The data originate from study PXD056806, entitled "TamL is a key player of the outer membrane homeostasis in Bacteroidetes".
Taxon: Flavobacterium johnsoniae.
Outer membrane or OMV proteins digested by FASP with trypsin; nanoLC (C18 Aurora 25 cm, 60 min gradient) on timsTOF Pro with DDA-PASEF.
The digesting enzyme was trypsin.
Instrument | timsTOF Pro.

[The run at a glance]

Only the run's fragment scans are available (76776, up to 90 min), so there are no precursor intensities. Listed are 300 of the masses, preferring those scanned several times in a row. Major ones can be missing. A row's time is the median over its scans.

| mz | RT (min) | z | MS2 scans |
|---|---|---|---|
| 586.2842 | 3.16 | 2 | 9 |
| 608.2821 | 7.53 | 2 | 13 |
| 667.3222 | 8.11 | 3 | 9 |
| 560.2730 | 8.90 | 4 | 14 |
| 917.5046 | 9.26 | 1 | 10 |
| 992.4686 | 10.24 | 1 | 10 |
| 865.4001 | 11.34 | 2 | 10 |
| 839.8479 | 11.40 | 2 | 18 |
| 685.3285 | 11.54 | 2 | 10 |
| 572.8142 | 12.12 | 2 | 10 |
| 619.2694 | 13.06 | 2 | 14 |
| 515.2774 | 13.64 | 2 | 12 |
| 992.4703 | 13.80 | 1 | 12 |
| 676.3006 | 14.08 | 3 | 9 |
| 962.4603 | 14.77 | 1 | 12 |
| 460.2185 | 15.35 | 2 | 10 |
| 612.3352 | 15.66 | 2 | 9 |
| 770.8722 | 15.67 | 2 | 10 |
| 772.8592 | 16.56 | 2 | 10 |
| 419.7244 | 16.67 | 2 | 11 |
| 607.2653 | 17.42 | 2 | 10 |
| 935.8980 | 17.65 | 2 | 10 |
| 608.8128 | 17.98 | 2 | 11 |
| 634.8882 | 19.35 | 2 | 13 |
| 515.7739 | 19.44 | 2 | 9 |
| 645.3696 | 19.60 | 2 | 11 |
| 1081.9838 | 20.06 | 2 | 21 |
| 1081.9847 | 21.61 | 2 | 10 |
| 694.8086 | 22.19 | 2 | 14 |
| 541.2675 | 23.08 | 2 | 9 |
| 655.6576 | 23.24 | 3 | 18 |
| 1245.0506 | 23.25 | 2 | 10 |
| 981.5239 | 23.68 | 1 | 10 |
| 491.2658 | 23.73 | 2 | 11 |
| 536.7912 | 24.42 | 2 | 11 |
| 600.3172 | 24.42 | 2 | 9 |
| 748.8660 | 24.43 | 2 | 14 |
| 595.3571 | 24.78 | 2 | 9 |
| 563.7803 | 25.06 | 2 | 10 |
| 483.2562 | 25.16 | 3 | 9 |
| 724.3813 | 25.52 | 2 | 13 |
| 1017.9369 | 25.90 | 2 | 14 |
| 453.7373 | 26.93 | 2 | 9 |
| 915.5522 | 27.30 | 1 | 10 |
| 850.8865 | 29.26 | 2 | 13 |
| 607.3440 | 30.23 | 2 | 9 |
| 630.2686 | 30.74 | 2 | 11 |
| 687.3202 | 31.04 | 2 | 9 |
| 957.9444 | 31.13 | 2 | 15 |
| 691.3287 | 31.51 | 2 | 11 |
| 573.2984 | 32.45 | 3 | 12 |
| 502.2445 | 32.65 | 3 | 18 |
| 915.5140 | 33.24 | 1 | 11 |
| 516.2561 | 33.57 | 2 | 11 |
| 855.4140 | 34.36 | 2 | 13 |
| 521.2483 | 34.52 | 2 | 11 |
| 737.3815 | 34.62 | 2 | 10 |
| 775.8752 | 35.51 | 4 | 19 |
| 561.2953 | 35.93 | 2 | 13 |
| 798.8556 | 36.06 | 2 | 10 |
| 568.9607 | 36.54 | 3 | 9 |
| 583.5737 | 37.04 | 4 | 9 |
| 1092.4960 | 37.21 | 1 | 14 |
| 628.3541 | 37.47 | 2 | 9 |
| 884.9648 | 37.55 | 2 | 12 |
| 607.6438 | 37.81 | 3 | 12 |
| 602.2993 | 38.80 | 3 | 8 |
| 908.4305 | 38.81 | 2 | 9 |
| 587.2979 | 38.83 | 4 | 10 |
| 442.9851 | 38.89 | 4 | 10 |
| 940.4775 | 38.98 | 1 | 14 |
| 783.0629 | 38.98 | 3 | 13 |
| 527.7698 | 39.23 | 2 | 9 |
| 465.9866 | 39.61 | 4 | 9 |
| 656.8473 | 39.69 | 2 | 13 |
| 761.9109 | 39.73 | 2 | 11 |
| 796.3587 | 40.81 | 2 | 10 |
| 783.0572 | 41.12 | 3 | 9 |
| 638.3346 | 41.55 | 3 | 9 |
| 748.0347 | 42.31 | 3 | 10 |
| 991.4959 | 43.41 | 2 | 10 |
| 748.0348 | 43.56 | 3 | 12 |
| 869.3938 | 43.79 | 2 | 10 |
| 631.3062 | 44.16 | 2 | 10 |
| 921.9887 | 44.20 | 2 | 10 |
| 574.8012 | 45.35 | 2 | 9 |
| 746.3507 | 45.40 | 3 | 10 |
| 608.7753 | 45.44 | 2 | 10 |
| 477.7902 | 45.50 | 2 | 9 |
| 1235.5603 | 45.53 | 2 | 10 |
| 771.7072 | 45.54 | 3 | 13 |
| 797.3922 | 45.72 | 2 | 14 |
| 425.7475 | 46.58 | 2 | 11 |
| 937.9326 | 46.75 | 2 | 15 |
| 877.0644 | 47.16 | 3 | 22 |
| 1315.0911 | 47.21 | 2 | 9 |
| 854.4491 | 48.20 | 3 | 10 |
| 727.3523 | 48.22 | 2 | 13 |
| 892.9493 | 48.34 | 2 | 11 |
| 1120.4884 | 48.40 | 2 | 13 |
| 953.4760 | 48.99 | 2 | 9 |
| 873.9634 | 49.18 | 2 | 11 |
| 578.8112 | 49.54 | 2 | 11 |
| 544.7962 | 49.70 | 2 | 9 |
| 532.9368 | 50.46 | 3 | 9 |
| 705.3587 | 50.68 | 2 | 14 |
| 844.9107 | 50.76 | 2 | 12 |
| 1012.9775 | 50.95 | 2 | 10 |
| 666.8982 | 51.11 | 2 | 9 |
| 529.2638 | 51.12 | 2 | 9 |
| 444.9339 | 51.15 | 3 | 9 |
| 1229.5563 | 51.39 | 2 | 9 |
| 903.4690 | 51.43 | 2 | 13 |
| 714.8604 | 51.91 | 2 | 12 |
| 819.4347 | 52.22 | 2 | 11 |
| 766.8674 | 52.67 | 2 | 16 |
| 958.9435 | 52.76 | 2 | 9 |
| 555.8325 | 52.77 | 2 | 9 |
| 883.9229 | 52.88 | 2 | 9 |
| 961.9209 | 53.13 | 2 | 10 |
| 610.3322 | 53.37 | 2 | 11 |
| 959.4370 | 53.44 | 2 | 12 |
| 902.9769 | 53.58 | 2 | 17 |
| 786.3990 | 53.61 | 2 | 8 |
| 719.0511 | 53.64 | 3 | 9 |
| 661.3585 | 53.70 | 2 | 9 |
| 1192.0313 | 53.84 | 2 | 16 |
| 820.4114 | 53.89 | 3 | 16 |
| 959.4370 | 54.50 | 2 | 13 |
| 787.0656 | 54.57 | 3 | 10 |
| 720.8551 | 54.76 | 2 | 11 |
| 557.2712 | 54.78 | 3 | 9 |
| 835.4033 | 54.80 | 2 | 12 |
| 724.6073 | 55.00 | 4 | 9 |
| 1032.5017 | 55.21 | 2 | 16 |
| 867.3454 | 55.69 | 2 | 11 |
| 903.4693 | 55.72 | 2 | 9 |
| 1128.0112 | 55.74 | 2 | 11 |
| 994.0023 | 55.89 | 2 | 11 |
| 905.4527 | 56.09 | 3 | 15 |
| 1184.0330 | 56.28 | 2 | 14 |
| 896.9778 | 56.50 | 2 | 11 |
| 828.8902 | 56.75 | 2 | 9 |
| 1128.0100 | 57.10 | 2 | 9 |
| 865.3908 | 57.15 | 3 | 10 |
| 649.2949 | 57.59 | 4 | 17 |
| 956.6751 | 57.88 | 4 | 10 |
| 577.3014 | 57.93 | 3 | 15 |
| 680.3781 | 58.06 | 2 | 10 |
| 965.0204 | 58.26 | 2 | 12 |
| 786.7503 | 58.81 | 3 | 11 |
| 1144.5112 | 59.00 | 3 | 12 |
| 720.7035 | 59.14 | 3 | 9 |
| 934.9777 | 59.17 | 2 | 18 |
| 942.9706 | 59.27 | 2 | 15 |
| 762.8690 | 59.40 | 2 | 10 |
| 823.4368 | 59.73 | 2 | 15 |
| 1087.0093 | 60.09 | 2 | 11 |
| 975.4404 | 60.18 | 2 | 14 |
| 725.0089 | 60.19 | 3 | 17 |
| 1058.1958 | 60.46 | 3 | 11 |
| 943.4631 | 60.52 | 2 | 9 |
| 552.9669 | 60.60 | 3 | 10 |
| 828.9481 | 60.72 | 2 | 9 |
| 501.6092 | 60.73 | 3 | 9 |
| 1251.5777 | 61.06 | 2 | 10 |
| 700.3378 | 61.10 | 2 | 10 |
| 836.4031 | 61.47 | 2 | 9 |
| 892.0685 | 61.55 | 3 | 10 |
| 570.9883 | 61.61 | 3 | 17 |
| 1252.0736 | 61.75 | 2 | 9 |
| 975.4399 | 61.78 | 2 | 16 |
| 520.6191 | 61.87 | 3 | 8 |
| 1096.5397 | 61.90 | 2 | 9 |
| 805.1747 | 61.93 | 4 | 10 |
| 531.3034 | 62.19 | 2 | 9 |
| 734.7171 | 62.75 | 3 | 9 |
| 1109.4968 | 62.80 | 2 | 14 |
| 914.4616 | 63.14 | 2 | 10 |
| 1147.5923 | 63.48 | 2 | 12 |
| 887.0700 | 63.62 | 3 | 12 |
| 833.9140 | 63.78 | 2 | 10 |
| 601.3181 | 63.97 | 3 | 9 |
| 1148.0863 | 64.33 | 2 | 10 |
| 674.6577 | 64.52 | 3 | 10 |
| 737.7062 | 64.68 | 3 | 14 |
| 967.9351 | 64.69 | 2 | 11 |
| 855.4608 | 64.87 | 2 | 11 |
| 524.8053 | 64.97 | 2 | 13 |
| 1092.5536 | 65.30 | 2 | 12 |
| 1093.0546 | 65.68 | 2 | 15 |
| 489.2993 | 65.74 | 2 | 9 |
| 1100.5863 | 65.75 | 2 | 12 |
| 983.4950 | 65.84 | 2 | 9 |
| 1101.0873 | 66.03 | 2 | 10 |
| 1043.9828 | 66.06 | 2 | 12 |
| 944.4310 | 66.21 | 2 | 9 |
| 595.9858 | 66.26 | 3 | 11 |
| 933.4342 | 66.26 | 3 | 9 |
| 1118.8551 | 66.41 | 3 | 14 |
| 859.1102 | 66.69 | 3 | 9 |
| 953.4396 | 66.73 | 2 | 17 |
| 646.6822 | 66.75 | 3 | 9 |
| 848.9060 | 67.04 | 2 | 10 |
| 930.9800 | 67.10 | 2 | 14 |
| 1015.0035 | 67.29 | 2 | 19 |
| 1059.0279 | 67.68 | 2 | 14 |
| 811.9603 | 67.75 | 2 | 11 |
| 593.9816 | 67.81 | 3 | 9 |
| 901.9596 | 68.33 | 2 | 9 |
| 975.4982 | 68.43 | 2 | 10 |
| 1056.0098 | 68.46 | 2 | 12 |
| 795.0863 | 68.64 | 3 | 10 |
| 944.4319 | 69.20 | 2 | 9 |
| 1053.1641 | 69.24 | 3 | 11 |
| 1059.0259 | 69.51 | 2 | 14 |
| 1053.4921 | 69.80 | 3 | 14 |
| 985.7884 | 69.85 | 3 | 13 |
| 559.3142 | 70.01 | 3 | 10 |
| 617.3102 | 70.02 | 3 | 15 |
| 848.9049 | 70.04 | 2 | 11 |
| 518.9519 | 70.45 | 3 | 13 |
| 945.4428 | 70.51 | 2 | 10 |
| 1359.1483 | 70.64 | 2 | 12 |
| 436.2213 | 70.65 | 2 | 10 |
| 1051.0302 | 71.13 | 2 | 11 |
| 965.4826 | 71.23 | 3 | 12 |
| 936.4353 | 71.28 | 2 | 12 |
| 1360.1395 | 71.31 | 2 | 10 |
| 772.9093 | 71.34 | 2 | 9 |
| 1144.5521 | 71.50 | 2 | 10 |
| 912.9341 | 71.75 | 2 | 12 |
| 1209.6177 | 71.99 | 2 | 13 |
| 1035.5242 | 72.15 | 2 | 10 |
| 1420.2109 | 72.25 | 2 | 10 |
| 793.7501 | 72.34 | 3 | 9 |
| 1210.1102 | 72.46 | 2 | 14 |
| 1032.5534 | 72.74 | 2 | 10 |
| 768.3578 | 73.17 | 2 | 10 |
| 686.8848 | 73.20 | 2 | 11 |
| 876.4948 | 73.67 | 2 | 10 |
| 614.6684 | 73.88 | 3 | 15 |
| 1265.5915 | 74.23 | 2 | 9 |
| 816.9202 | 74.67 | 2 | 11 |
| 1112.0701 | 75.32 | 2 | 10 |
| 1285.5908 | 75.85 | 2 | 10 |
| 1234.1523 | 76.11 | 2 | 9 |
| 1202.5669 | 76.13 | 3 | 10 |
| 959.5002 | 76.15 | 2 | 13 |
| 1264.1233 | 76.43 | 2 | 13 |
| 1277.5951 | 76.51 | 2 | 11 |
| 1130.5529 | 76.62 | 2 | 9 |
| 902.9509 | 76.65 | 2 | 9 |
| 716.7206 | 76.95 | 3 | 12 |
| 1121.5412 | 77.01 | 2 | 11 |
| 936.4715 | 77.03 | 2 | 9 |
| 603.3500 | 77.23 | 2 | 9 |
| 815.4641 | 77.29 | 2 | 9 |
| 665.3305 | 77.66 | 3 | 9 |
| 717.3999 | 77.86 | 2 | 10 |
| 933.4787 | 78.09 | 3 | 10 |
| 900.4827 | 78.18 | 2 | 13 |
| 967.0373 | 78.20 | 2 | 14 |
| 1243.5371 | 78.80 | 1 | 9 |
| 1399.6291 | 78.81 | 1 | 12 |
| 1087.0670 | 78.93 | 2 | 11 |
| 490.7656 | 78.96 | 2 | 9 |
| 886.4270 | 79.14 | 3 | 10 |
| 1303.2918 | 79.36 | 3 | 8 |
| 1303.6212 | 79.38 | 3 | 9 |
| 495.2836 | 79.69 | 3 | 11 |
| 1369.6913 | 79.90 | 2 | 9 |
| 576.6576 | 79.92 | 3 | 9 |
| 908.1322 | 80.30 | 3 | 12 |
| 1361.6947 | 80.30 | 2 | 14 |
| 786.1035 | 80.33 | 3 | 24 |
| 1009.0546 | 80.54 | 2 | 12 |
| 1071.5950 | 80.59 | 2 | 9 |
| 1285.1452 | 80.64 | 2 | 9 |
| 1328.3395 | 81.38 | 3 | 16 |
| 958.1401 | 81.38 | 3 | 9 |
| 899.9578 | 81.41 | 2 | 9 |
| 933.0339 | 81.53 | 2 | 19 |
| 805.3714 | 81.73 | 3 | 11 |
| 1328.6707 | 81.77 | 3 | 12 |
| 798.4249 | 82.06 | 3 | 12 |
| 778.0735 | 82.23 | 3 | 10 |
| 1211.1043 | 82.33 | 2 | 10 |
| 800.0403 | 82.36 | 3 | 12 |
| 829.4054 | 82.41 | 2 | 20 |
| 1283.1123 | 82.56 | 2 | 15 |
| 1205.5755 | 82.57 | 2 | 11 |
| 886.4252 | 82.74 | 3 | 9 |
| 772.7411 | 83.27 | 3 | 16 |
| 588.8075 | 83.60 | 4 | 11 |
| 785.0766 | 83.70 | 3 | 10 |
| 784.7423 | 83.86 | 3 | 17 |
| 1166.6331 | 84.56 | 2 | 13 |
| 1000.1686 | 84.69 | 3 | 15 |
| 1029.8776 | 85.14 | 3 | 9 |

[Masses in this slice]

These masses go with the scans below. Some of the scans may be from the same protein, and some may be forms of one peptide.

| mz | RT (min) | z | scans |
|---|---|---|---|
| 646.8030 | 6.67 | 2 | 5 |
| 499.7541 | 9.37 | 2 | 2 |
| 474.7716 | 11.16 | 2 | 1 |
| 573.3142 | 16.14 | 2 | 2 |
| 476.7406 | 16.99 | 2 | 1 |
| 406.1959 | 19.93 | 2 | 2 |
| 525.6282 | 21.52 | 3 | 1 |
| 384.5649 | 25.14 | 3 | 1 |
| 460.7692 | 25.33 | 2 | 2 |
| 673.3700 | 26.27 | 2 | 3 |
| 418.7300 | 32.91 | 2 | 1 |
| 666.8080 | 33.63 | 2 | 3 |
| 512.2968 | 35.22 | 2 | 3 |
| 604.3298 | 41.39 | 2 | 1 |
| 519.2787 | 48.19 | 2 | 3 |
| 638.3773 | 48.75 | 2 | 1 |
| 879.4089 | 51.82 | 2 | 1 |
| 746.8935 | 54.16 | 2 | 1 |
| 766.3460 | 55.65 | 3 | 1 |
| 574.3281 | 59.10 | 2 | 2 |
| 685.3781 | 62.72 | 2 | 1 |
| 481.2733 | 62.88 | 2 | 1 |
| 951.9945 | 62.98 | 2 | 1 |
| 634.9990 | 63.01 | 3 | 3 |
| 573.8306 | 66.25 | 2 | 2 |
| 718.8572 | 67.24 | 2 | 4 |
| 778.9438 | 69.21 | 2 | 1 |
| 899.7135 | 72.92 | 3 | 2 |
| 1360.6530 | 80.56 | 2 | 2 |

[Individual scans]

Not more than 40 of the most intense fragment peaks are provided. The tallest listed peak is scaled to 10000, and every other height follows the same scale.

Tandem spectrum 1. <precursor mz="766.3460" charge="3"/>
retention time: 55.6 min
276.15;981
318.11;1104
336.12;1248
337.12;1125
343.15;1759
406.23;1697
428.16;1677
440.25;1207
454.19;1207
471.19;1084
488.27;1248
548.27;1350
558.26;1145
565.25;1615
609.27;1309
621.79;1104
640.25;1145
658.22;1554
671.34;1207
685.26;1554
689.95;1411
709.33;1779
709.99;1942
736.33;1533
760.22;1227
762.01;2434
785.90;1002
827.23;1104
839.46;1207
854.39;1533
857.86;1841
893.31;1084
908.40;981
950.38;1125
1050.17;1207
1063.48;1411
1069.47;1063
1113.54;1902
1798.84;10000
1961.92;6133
Marked peaks:
854.39  y7
621.79  y11(2+)
671.34  y12(2+)
1798.84  y16
1961.92  y17
336.12  b3
318.11  b3-H2O
Rank 1: GDYYDNDIVSTSIYDESGKR (prob. 90%)
Protein: Outer membrane receptor proteins, mostly Fe transport (SAMN05444388_113112, A0A1M5UEQ7)

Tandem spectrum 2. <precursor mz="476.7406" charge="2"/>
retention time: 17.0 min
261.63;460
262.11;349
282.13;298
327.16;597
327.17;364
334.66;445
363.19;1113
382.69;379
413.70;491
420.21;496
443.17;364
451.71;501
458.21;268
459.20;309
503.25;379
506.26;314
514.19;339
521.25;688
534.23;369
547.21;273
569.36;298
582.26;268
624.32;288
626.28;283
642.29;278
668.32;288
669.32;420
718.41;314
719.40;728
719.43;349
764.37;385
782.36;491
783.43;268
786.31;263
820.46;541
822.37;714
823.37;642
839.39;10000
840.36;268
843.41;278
Marked peaks:
363.19  y3
420.21  y4
521.25  y5
668.32  y6
334.66  y6(2+)
782.36  y7
839.39  y8
503.25  y5-H2O
382.69  y7-H2O(2+)
822.37  y8-NH3
Rank 1: IGNFTGSEK (prob. 99%)
Protein: Outer membrane receptor proteins, mostly Fe transport (SAMN05444388_113112, A0A1M5UEQ7)

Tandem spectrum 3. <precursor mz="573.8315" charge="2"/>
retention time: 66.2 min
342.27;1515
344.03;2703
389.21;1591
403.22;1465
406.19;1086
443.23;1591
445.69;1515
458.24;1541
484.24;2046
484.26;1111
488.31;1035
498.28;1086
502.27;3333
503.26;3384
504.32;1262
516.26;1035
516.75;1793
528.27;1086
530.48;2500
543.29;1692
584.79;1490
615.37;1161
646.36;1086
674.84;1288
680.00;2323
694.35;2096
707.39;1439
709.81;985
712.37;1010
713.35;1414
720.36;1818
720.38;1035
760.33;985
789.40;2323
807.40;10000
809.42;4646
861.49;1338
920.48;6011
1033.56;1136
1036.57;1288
Marked peaks:
502.27  y4
720.36  y6
807.40  y7
920.48  y8
1033.56  y9
484.26  y4-H2O
789.40  y7-H2O
Rank 1: ILLSFATPER (prob. 99%)
Protein: Transporter, CPA2 family (SAMN05444388_11199, A0A1M5TER6)

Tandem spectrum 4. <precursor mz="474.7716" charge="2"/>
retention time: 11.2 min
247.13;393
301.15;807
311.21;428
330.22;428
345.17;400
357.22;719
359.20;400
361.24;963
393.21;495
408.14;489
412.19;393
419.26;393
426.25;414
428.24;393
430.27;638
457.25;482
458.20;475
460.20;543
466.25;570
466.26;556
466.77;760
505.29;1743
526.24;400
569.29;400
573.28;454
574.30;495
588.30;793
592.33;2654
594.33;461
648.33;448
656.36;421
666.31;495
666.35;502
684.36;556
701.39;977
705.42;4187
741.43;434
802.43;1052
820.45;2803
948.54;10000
Marked peaks:
361.24  y3
505.29  y5
592.33  y6
705.42  y7
820.45  y8
357.22  b3
588.30  b6
701.39  b7
802.43  b8
684.36  b7-NH3
393.21  b8-NH3(2+)
466.26  p-NH3(2+)
948.54  p
Rank 1: KDISSGLTK (prob. 99%)
Protein: DNA helicase RecQ (Fjoh_0281, A5FNA4)

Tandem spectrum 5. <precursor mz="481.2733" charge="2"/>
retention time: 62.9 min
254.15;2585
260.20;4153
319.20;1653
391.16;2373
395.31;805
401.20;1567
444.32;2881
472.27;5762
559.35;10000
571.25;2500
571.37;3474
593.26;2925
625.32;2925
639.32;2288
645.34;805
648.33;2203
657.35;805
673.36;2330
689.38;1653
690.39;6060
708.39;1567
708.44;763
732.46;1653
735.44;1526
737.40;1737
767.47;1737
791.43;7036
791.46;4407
Marked peaks:
260.20  y2
444.32  y4
559.35  y5
690.39  y6
791.43  y7
673.36  y6-NH3
254.15  b3-H2O
571.25  b6-H2O
472.27  p-H2O(2+)
Rank 1: GLTMDALIK (prob. 99%)
Protein: DNA helicase RecQ (Fjoh_0281, A5FNA4)

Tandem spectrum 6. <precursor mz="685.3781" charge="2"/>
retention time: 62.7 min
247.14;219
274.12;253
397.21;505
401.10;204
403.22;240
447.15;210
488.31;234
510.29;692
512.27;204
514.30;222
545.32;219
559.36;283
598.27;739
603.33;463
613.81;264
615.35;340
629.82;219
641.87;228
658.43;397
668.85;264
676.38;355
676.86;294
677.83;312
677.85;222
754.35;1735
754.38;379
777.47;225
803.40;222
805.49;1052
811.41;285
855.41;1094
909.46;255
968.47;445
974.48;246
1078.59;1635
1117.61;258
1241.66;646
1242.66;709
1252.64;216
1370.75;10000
Marked peaks:
559.36  y5
658.43  y6
805.49  y7
1078.59  y10
1241.66  y11
811.41  b7
676.38  p-H2O(2+)
676.86  p-NH3(2+)
1242.66  y11 13C
Rank 1: KYGSEFVALISR (prob. 90%)
Protein: DNA helicase RecQ (Fjoh_0281, A5FNA4)
Likely interfering peptide: LTSTITGVEM(+15.99)FR (2+, m/z 685.85): b4 403.22, y4 598.27, y6 754.35, y7 855.41

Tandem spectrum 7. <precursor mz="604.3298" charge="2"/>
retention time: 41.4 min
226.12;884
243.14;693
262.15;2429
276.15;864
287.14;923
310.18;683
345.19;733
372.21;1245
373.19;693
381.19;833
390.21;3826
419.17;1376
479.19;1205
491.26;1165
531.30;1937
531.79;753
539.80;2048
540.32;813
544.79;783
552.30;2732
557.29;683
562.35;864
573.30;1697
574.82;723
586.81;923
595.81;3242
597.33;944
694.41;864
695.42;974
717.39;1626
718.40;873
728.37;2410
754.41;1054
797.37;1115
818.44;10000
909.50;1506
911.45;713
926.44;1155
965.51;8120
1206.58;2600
Marked peaks:
262.15  y2
717.39  y6
818.44  y7
965.51  y8
243.14  b2
390.21  b3
491.26  b4
718.40  b6
226.12  b2-NH3
372.21  b3-H2O
373.19  b3-NH3
595.81  p-NH3(2+)
Rank 1: NKFTLNLDSR (prob. 90%)
Protein: Outer membrane receptor proteins, mostly Fe transport (SAMN05444388_113112, A0A1M5UEQ7)

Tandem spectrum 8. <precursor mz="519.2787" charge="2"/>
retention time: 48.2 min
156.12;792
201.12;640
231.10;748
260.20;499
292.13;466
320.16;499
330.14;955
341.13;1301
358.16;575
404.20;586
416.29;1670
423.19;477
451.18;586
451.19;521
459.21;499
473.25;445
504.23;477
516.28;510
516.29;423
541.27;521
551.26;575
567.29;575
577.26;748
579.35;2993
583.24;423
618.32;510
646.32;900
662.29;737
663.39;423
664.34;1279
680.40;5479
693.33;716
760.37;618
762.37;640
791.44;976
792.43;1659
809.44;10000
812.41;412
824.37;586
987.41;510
Marked peaks:
260.20  y2
416.29  y4
579.35  y5
680.40  y6
809.44  y7
358.16  b3
459.21  b4
201.12  a2
231.10  internal-ET
320.16  internal-YGV
451.18  internal-ETYG
Rank 1: DIETYGVIK (prob. 99%)
Protein: DNA helicase RecQ (Fjoh_0281, A5FNA4)

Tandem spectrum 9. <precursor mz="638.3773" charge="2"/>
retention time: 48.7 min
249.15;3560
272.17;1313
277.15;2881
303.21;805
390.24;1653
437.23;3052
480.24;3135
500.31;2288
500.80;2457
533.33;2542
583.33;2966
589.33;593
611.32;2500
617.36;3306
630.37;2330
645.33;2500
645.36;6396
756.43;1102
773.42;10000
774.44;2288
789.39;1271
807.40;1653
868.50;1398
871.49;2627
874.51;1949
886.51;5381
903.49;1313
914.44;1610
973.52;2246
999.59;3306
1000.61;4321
Marked peaks:
645.36  y5
773.42  y6
886.51  y7
999.59  y8
500.31  y8(2+)
390.24  b3
973.52  b8
868.50  y7-H2O
Rank 1: LYIIQNIDRK (prob. 99%)
Protein: DNA helicase RecQ (Fjoh_0281, A5FNA4)

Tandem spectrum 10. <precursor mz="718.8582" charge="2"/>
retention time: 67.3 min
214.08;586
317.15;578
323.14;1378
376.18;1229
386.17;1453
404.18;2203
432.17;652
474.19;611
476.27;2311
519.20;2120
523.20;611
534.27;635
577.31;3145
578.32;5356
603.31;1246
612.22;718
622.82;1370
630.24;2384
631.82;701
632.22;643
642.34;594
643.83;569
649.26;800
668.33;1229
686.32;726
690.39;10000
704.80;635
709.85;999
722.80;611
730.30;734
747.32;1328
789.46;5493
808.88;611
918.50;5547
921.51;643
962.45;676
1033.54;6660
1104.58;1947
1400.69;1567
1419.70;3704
Marked peaks:
476.27  y4
577.31  y5
690.39  y6
789.46  y7
918.50  y8
1033.54  y9
1104.58  y10
603.31  y11(2+)
631.82  y12(2+)
404.18  b5
519.20  b6
747.32  b8
622.82  y12-H2O(2+)
214.08  b3-H2O
386.17  b5-H2O
630.24  b7-H2O
376.18  a5
709.85  p-H2O(2+)
317.15  internal-SGTA
Rank 1: SSGTADEVLTGMLR (prob. 99%)
Protein: DNA helicase RecQ (Fjoh_0281, A5FNA4)

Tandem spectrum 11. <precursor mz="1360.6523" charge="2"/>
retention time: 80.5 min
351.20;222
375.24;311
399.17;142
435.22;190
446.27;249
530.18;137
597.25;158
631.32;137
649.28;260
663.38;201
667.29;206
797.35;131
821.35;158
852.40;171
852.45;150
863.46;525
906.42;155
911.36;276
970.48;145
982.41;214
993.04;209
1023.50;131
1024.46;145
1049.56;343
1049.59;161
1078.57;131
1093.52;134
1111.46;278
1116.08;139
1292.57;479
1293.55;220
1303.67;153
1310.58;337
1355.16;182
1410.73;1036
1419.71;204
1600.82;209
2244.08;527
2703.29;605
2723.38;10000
Marked peaks:
351.20  y3
663.38  y6
863.46  y8
1049.56  y10
1410.73  y13
667.29  b5
911.36  b7
982.41  b8
1310.58  b11
649.28  b5-H2O
1292.57  b11-H2O
1293.55  b11-NH3
Rank 1: TTWFMEDAQSLPTYSVAEIQAGFK (prob. 90%)
Protein: Cytochrome c oxidase, subunit III (Fjoh_1660, A5FJD2)

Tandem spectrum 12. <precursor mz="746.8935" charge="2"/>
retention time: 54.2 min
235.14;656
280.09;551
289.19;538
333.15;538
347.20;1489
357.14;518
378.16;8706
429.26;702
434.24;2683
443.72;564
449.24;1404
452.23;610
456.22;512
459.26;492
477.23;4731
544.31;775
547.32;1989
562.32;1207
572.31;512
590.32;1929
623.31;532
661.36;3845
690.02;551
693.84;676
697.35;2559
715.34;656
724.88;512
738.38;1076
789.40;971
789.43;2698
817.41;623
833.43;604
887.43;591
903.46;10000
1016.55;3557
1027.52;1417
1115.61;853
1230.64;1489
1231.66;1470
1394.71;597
Marked peaks:
347.20  y3
434.24  y4
547.32  y5
661.36  y6
789.43  y7
903.46  y8
452.23  y8(2+)
1016.55  y9
1115.61  y10
1230.64  y11
697.35  y12(2+)
378.16  b3
477.23  b4
590.32  b5
443.72  y8-NH3(2+)
572.31  b5-H2O
235.14  a2
449.24  a4
562.32  a5
738.38  p-NH3(2+)
Rank 1: VYDVLNQNLSATR (prob. 99%)
Protein: Outer membrane receptor proteins, mostly Fe transport (SAMN05444388_113112, A0A1M5UEQ7)

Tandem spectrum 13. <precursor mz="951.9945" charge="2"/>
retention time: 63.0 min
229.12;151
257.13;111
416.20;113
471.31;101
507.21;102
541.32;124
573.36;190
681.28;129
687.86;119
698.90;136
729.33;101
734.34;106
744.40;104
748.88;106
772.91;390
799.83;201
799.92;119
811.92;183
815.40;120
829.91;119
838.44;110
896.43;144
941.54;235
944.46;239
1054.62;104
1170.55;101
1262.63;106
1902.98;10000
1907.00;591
Marked peaks:
573.36  y5
941.54  y8
1054.62  y9
698.90  y12(2+)
507.21  b4
811.92  y14-H2O(2+)
1902.98  p
Rank 1: YVEDNDIIRPDDLVVK (prob. 90%)
Protein: DNA helicase RecQ (Fjoh_0281, A5FNA4)

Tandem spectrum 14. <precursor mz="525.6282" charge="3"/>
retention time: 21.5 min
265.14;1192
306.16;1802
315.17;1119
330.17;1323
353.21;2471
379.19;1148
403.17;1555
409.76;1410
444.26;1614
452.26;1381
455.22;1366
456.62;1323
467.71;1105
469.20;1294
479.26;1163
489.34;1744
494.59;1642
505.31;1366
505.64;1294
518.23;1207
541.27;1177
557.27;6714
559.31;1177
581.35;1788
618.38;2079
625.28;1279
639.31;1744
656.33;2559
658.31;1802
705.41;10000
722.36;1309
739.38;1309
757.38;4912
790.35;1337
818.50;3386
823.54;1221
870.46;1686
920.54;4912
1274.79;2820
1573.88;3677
Marked peaks:
489.34  y4
618.38  y5
705.41  y6
353.21  y6(2+)
818.50  y7
409.76  y7(2+)
557.27  b6
656.33  b7
757.38  b8
379.19  b8(2+)
870.46  b9
479.26  b10(2+)
639.31  b7-NH3
739.38  b8-H2O
330.17  internal-ISE
Rank 1: AGKGDQVTISEIKTK (prob. 90%)
Protein: GldM (gldM, Q5EGM3)

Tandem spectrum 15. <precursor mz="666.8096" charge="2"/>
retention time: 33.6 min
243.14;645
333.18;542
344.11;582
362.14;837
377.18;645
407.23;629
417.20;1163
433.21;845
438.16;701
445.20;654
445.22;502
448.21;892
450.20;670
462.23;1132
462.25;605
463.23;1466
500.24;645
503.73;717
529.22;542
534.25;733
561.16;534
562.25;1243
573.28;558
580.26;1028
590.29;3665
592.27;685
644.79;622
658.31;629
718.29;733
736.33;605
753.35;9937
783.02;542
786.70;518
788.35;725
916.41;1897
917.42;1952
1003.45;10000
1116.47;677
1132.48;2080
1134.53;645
Marked peaks:
333.18  y3
462.23  y4
590.29  y5
753.35  y6
377.18  y6(2+)
916.41  y7
1003.45  y8
1132.48  y9
417.20  b4
580.26  b5
445.20  y4-NH3
736.33  y6-NH3
450.20  y7-NH3(2+)
562.25  b5-H2O
658.31  p-NH3(2+)
917.42  y7 13C
Rank 1: SLESYYQETGR (prob. 99%)
Protein: DNA helicase RecQ (Fjoh_0281, A5FNA4)

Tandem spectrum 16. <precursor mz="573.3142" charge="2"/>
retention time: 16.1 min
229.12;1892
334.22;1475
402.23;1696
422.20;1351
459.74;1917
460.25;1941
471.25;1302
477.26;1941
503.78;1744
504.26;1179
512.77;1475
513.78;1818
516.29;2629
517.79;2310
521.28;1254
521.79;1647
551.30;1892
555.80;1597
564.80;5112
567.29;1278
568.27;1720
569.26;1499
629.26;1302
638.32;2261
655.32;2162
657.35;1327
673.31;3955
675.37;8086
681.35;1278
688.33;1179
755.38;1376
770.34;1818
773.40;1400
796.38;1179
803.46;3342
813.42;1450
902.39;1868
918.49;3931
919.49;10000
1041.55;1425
Marked peaks:
675.37  y6
803.46  y7
402.23  y7(2+)
918.49  y8
459.74  y8(2+)
516.29  y9(2+)
471.25  b4
813.42  b7
657.35  y6-H2O
567.29  b5-H2O
568.27  b5-NH3
681.35  b6-NH3
796.38  b7-NH3
564.80  p-NH3(2+)
229.12  internal-ID
Rank 1: NIDKNIDSVK (prob. 99%)
Protein: Uncharacterized protein (Fjoh_0657, A5FM81)

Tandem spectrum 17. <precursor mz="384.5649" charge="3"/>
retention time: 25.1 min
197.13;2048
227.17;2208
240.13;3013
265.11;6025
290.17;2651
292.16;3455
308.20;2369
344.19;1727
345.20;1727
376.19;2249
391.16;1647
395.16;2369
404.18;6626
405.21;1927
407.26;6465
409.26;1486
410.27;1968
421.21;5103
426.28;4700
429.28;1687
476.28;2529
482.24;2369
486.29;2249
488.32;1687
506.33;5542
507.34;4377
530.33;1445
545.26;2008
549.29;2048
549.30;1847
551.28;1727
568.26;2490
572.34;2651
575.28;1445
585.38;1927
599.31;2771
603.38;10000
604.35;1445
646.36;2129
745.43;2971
Marked peaks:
407.26  y3
506.33  y4
603.38  y5
292.16  b2
421.21  b3
549.30  b4
646.36  b5
745.43  b6
488.32  y4-H2O
404.18  b3-NH3
344.19  internal-PVF
Rank 1: KYEKPVFLK (prob. 98%)
Protein: Outer membrane receptor proteins, mostly Fe transport (SAMN05444388_113112, A0A1M5UEQ7)

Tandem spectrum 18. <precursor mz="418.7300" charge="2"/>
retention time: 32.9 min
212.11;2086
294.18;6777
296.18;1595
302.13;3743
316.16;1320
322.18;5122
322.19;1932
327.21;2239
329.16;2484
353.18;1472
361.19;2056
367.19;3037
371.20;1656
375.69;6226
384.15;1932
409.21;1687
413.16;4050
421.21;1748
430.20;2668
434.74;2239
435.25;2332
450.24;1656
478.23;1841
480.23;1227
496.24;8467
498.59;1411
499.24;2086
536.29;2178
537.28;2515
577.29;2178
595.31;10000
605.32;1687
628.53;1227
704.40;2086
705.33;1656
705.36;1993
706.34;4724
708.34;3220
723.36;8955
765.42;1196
Marked peaks:
294.18  y2
409.21  y3
496.24  y4
595.31  y5
723.36  y6
478.23  y4-H2O
577.29  y5-H2O
705.36  y6-H2O
706.34  y6-NH3
353.18  y6-H2O(2+)
302.13  internal-VSD
430.20  internal-QVSD
Rank 1: IQVSDFK (prob. 95%)
Protein: Outer membrane receptor proteins, mostly Fe transport (SAMN05444388_113112, A0A1M5UEQ7)

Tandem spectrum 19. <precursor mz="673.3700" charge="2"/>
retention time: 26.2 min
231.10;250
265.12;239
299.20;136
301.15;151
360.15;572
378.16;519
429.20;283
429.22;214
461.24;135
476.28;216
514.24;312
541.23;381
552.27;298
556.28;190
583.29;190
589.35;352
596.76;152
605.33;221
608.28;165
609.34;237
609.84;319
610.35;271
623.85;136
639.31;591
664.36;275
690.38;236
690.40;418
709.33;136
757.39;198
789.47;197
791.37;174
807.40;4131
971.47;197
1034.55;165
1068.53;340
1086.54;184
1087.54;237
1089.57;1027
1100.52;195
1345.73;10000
Against scan 14, the neutral mass is about 229.14 Da lighter. Recurring here: that scan's b8. Shifted by that mass: that scan's y6 to 476.28 (y4 here), y7 to 589.35 (y5 here).
Marked peaks:
476.28  y4
589.35  y5
690.40  y6
789.47  y7
1089.57  y10
609.34  y11(2+)
429.22  b5
757.39  b8
1086.54  b11
639.31  b7-NH3
1068.53  b11-H2O
664.36  p-H2O(2+)
1345.73  p
609.84  y11(2+) 13C
1087.54  b11 13C
Rank 1: AGKGDQVTISEIK (prob. 99%)
Protein: GldM (gldM, Q5EGM3)

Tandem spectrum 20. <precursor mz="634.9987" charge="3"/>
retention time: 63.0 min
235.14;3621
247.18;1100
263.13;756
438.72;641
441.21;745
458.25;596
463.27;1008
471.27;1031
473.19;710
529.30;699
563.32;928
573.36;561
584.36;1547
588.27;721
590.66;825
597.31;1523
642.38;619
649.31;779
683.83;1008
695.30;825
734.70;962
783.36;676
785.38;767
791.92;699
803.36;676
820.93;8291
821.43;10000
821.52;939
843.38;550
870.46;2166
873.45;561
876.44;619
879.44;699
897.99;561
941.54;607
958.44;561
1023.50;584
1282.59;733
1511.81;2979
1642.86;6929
Marked peaks:
573.36  y5
941.54  y8
471.27  y8(2+)
584.36  y10(2+)
1511.81  y13
820.93  y14(2+)
870.46  y15(2+)
235.14  a2
821.43  y14(2+) 13C
Rank 1: YVEDNDIIRPDDLVVK (prob. 90%)
Protein: DNA helicase RecQ (Fjoh_0281, A5FNA4)

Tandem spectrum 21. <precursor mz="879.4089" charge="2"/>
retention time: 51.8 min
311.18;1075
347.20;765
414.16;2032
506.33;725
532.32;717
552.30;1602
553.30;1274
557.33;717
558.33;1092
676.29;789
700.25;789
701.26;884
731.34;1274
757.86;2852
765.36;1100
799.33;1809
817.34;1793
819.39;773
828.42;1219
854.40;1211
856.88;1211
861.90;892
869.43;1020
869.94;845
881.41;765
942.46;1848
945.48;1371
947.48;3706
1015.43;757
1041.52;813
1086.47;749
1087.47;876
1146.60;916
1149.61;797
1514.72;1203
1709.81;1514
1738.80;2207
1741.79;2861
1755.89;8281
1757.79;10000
Marked peaks:
552.30  y4
828.42  y6
942.46  y7
1041.52  y8
1514.72  y13
757.86  y13(2+)
414.16  b4-H2O
700.25  b7-NH3
799.33  b8-NH3
1757.79  p
Rank 1: NESTGNNVNFELEYK (prob. 90%)
Protein: Outer membrane receptor proteins, mostly Fe transport (SAMN05444388_113112, A0A1M5UEQ7)

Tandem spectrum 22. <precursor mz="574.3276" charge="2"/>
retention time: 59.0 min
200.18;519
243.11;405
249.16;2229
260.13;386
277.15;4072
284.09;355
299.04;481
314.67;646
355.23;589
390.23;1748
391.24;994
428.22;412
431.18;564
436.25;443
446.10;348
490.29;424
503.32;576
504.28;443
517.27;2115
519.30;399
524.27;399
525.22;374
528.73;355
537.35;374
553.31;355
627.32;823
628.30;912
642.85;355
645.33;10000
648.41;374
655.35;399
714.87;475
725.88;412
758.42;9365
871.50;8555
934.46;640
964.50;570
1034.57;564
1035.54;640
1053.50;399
Against scan 9, the neutral mass is about 128.10 Da lighter. Recurring here: scan 9's b3. Shifted by that mass, divided by the ion's charge: scan 9's y5 to 517.27 (y4 here), y6 to 645.33 (y5 here), y7 to 758.42 (y6 here), y8 to 871.50 (y7 here), y8(2+) to 436.25 (y7(2+) here).
Marked peaks:
517.27  y4
645.33  y5
758.42  y6
871.50  y7
436.25  y7(2+)
1034.57  y8
277.15  b2
390.23  b3
503.32  b4
627.32  y5-H2O
628.30  y5-NH3
249.16  a2
243.11  internal-QN
355.23  internal-IIQ
Rank 1: LYIIQNIDR (prob. 99%)
Protein: DNA helicase RecQ (Fjoh_0281, A5FNA4)

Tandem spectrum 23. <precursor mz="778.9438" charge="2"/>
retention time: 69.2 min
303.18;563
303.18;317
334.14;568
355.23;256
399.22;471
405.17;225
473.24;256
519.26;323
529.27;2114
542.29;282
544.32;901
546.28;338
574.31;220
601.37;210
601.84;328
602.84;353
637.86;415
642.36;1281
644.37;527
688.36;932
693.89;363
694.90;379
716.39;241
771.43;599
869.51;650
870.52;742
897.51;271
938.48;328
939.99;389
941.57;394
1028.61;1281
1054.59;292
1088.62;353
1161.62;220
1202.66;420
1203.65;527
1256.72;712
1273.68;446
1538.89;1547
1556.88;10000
Marked peaks:
303.18  y2
529.27  y4
642.36  y5
869.51  y7
544.32  y9(2+)
1202.66  y10
601.84  y10(2+)
1273.68  y11
693.89  y12(2+)
355.23  b4
688.36  b7
1028.61  b10
897.51  b9-H2O
1556.88  p
334.14  internal-ADF
405.17  internal-ADFA
Rank 1: VALADFAVKLPEQR (prob. 99%)
Protein: Cytochrome c oxidase, subunit III (Fjoh_1660, A5FJD2)

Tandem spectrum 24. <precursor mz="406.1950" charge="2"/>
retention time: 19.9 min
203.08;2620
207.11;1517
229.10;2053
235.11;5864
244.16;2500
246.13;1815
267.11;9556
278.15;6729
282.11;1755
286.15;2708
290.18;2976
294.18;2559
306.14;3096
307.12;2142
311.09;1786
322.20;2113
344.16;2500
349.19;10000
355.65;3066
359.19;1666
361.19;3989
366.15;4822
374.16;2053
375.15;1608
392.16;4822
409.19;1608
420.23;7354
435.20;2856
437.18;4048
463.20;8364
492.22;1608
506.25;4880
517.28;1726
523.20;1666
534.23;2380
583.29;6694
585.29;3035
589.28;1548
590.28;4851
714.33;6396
Marked peaks:
278.15  y2
349.19  y3
420.23  y4
583.29  y5
714.33  y6
229.10  b2
392.16  b3
463.20  b4
534.23  b5
374.16  b3-H2O
435.20  a4
306.14  internal-YAA
437.18  internal-MYAA
Rank 1: PMYAAMK (prob. 80%)

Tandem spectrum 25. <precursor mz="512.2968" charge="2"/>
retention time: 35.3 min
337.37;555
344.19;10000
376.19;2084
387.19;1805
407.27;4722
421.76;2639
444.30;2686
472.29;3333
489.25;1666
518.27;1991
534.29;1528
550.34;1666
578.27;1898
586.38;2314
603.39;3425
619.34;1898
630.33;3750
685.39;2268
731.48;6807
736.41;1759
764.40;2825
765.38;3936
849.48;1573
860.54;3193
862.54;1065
Relative to scan 17, the neutral mass is about 128.09 Da lighter. The peaks in common include that scan's y3 and y5. Shifted by that mass: that scan's b5 to 518.27 (b4 here).
Marked peaks:
407.27  y3
603.39  y5
731.48  y6
860.54  y7
518.27  b4
764.40  b6
421.76  y7-H2O(2+)
736.41  a6
472.29  internal-KPVF
Rank 1: YEKPVFLK (prob. 99%)
Protein: Outer membrane receptor proteins, mostly Fe transport (SAMN05444388_113112, A0A1M5UEQ7)

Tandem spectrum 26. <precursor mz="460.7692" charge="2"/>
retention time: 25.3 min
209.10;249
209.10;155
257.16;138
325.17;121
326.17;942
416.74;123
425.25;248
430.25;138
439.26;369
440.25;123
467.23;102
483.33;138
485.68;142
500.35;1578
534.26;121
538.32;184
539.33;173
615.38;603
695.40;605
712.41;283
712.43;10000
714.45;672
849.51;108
Marked peaks:
500.35  y4
615.38  y5
712.43  y6
425.25  y7(2+)
209.10  b2
534.26  b5
257.16  y2-NH3
695.40  y6-NH3
326.17  internal-PDL
538.32  internal-PDLLV
Rank 1: AHPDLLVR (prob. 99%)
Protein: Cytochrome c oxidase, subunit III (Fjoh_1660, A5FJD2)

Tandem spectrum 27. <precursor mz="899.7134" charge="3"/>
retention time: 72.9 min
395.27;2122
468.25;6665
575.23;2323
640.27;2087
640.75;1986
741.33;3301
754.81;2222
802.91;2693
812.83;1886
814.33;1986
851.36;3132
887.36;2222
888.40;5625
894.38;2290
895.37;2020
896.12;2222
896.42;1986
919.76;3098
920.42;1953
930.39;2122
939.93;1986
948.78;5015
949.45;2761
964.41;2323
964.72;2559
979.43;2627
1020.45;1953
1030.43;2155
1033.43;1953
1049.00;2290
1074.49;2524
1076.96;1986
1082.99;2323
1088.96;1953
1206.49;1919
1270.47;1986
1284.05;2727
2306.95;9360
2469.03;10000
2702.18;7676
Marked peaks:
468.25  y4
741.33  y7
888.40  y8
1074.49  y9
1088.96  y19(2+)
2469.03  y21
640.75  b11(2+)
754.81  b13(2+)
979.43  y17-NH3(2+)
1033.43  b9-H2O
Rank 1: MPYEAMDRGDNIDDWFTGDGYTK (prob. 90%)
Protein: GldM (gldM, Q5EGM3)

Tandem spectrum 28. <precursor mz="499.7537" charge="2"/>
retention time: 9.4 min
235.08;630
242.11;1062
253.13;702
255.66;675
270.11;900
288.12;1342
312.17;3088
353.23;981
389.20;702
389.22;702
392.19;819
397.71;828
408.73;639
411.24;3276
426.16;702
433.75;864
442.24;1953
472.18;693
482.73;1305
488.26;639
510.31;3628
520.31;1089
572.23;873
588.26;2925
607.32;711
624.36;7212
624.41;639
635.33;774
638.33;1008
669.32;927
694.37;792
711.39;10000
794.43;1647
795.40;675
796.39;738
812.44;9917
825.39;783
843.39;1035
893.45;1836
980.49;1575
Marked peaks:
312.17  y2
411.24  y3
510.31  y4
255.66  y4(2+)
624.36  y5
711.39  y6
812.44  y7
442.24  y8(2+)
288.12  b3
588.26  b6
607.32  y5-NH3
694.37  y6-NH3
794.43  y7-H2O
795.40  y7-NH3
397.71  y7-H2O(2+)
270.11  b3-H2O
669.32  b7-H2O
Rank 1: DATSNVVHR (prob. 99%)
Protein: Outer membrane receptor proteins, mostly Fe transport (SAMN05444388_113112, A0A1M5UEQ7)

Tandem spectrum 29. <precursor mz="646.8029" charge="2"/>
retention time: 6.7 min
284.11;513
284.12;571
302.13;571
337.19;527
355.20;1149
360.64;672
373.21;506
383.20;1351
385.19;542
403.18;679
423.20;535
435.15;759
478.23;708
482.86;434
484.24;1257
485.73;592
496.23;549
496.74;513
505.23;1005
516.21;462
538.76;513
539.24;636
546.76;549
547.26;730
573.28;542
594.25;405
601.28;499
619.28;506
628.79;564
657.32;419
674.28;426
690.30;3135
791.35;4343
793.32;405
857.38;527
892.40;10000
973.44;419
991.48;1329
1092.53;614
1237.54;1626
Marked peaks:
505.23  y4
690.30  y6
791.35  y7
892.40  y8
991.48  y9
1092.53  y10
546.76  y10(2+)
302.13  b3
973.44  y9-H2O
573.28  y11-H2O(2+)
284.12  b3-H2O
383.20  b4-H2O
484.24  b5-H2O
373.21  internal-ATVT
547.26  y10(2+) 13C
Rank 1: EATVTTANNDEK (prob. 99%)
Protein: Cytochrome c oxidase, subunit III (Fjoh_1660, A5FJD2)

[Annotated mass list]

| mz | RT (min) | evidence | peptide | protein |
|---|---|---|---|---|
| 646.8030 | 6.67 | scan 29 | EATVTTANNDEK | Cytochrome c oxidase, subunit III (A5FJD2) |
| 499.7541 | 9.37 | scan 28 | DATSNVVHR | Outer membrane receptor proteins, mostly Fe transport (A0A1M5UEQ7) |
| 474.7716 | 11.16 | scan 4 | KDISSGLTK | DNA helicase RecQ (A5FNA4) |
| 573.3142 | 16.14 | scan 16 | NIDKNIDSVK | Uncharacterized protein (A5FM81) |
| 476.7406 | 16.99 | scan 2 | IGNFTGSEK | Outer membrane receptor proteins, mostly Fe transport (A0A1M5UEQ7) |
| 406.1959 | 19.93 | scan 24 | PMYAAMK (uncertain) | - |
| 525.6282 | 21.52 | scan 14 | AGKGDQVTISEIKTK | gldM |
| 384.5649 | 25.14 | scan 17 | KYEKPVFLK | Outer membrane receptor proteins, mostly Fe transport (A0A1M5UEQ7) |
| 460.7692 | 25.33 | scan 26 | AHPDLLVR | Cytochrome c oxidase, subunit III (A5FJD2) |
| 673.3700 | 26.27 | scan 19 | AGKGDQVTISEIK | gldM |
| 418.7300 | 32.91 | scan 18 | IQVSDFK | Outer membrane receptor proteins, mostly Fe transport (A0A1M5UEQ7) |
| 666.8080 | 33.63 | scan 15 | SLESYYQETGR | DNA helicase RecQ (A5FNA4) |
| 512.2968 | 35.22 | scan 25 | YEKPVFLK | Outer membrane receptor proteins, mostly Fe transport (A0A1M5UEQ7) |
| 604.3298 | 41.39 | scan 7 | NKFTLNLDSR | Outer membrane receptor proteins, mostly Fe transport (A0A1M5UEQ7) |
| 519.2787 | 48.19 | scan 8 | DIETYGVIK | DNA helicase RecQ (A5FNA4) |
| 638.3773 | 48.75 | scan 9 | LYIIQNIDRK | DNA helicase RecQ (A5FNA4) |
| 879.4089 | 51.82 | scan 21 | NESTGNNVNFELEYK | Outer membrane receptor proteins, mostly Fe transport (A0A1M5UEQ7) |
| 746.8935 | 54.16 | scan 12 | VYDVLNQNLSATR | Outer membrane receptor proteins, mostly Fe transport (A0A1M5UEQ7) |
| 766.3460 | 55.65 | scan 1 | GDYYDNDIVSTSIYDESGKR | Outer membrane receptor proteins, mostly Fe transport (A0A1M5UEQ7) |
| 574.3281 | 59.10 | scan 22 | LYIIQNIDR | DNA helicase RecQ (A5FNA4) |
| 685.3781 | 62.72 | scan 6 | KYGSEFVALISR | DNA helicase RecQ (A5FNA4) |
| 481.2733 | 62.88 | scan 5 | GLTMDALIK | DNA helicase RecQ (A5FNA4) |
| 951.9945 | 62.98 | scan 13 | YVEDNDIIRPDDLVVK | DNA helicase RecQ (A5FNA4) |
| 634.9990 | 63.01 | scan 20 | YVEDNDIIRPDDLVVK | DNA helicase RecQ (A5FNA4) |
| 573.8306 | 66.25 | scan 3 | ILLSFATPER | Transporter, CPA2 family (A0A1M5TER6) |
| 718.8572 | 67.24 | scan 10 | SSGTADEVLTGMLR | DNA helicase RecQ (A5FNA4) |
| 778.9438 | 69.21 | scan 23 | VALADFAVKLPEQR | Cytochrome c oxidase, subunit III (A5FJD2) |
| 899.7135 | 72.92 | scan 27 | MPYEAMDRGDNIDDWFTGDGYTK | gldM |
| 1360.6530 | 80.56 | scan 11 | TTWFMEDAQSLPTYSVAEIQAGFK | Cytochrome c oxidase, subunit III (A5FJD2) |

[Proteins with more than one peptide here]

- Scans 1, 2, 7, 12, 17, 18, 21, 25 and 28: 9 peptides of Outer membrane receptor proteins, mostly Fe transport (SAMN05444388_113112, A0A1M5UEQ7). These scans cover residues 72-80, 203-209, 371-385, 572-581, 687-706, 800-808, 865-877 and 904-912 of its 920 residues.
- Scans 4, 5, 6, 8, 9, 10, 13, 15, 20 and 22: 9 peptides of DNA helicase RecQ (Fjoh_0281, A5FNA4). These scans cover residues 107-115, 315-325, 487-495, 532-545, 595-622, 632-641 and 652-660 of its 731 residues.
- Scans 11, 23, 26 and 29: 4 peptides of Cytochrome c oxidase, subunit III (Fjoh_1660, A5FJD2). These scans cover residues 2-13, 165-178 and 186-217 of its 328 residues.
- Scans 14, 19 and 27: 3 peptides of GldM (gldM, Q5EGM3). These scans cover residues 113-135 and 479-493 of its 513 residues.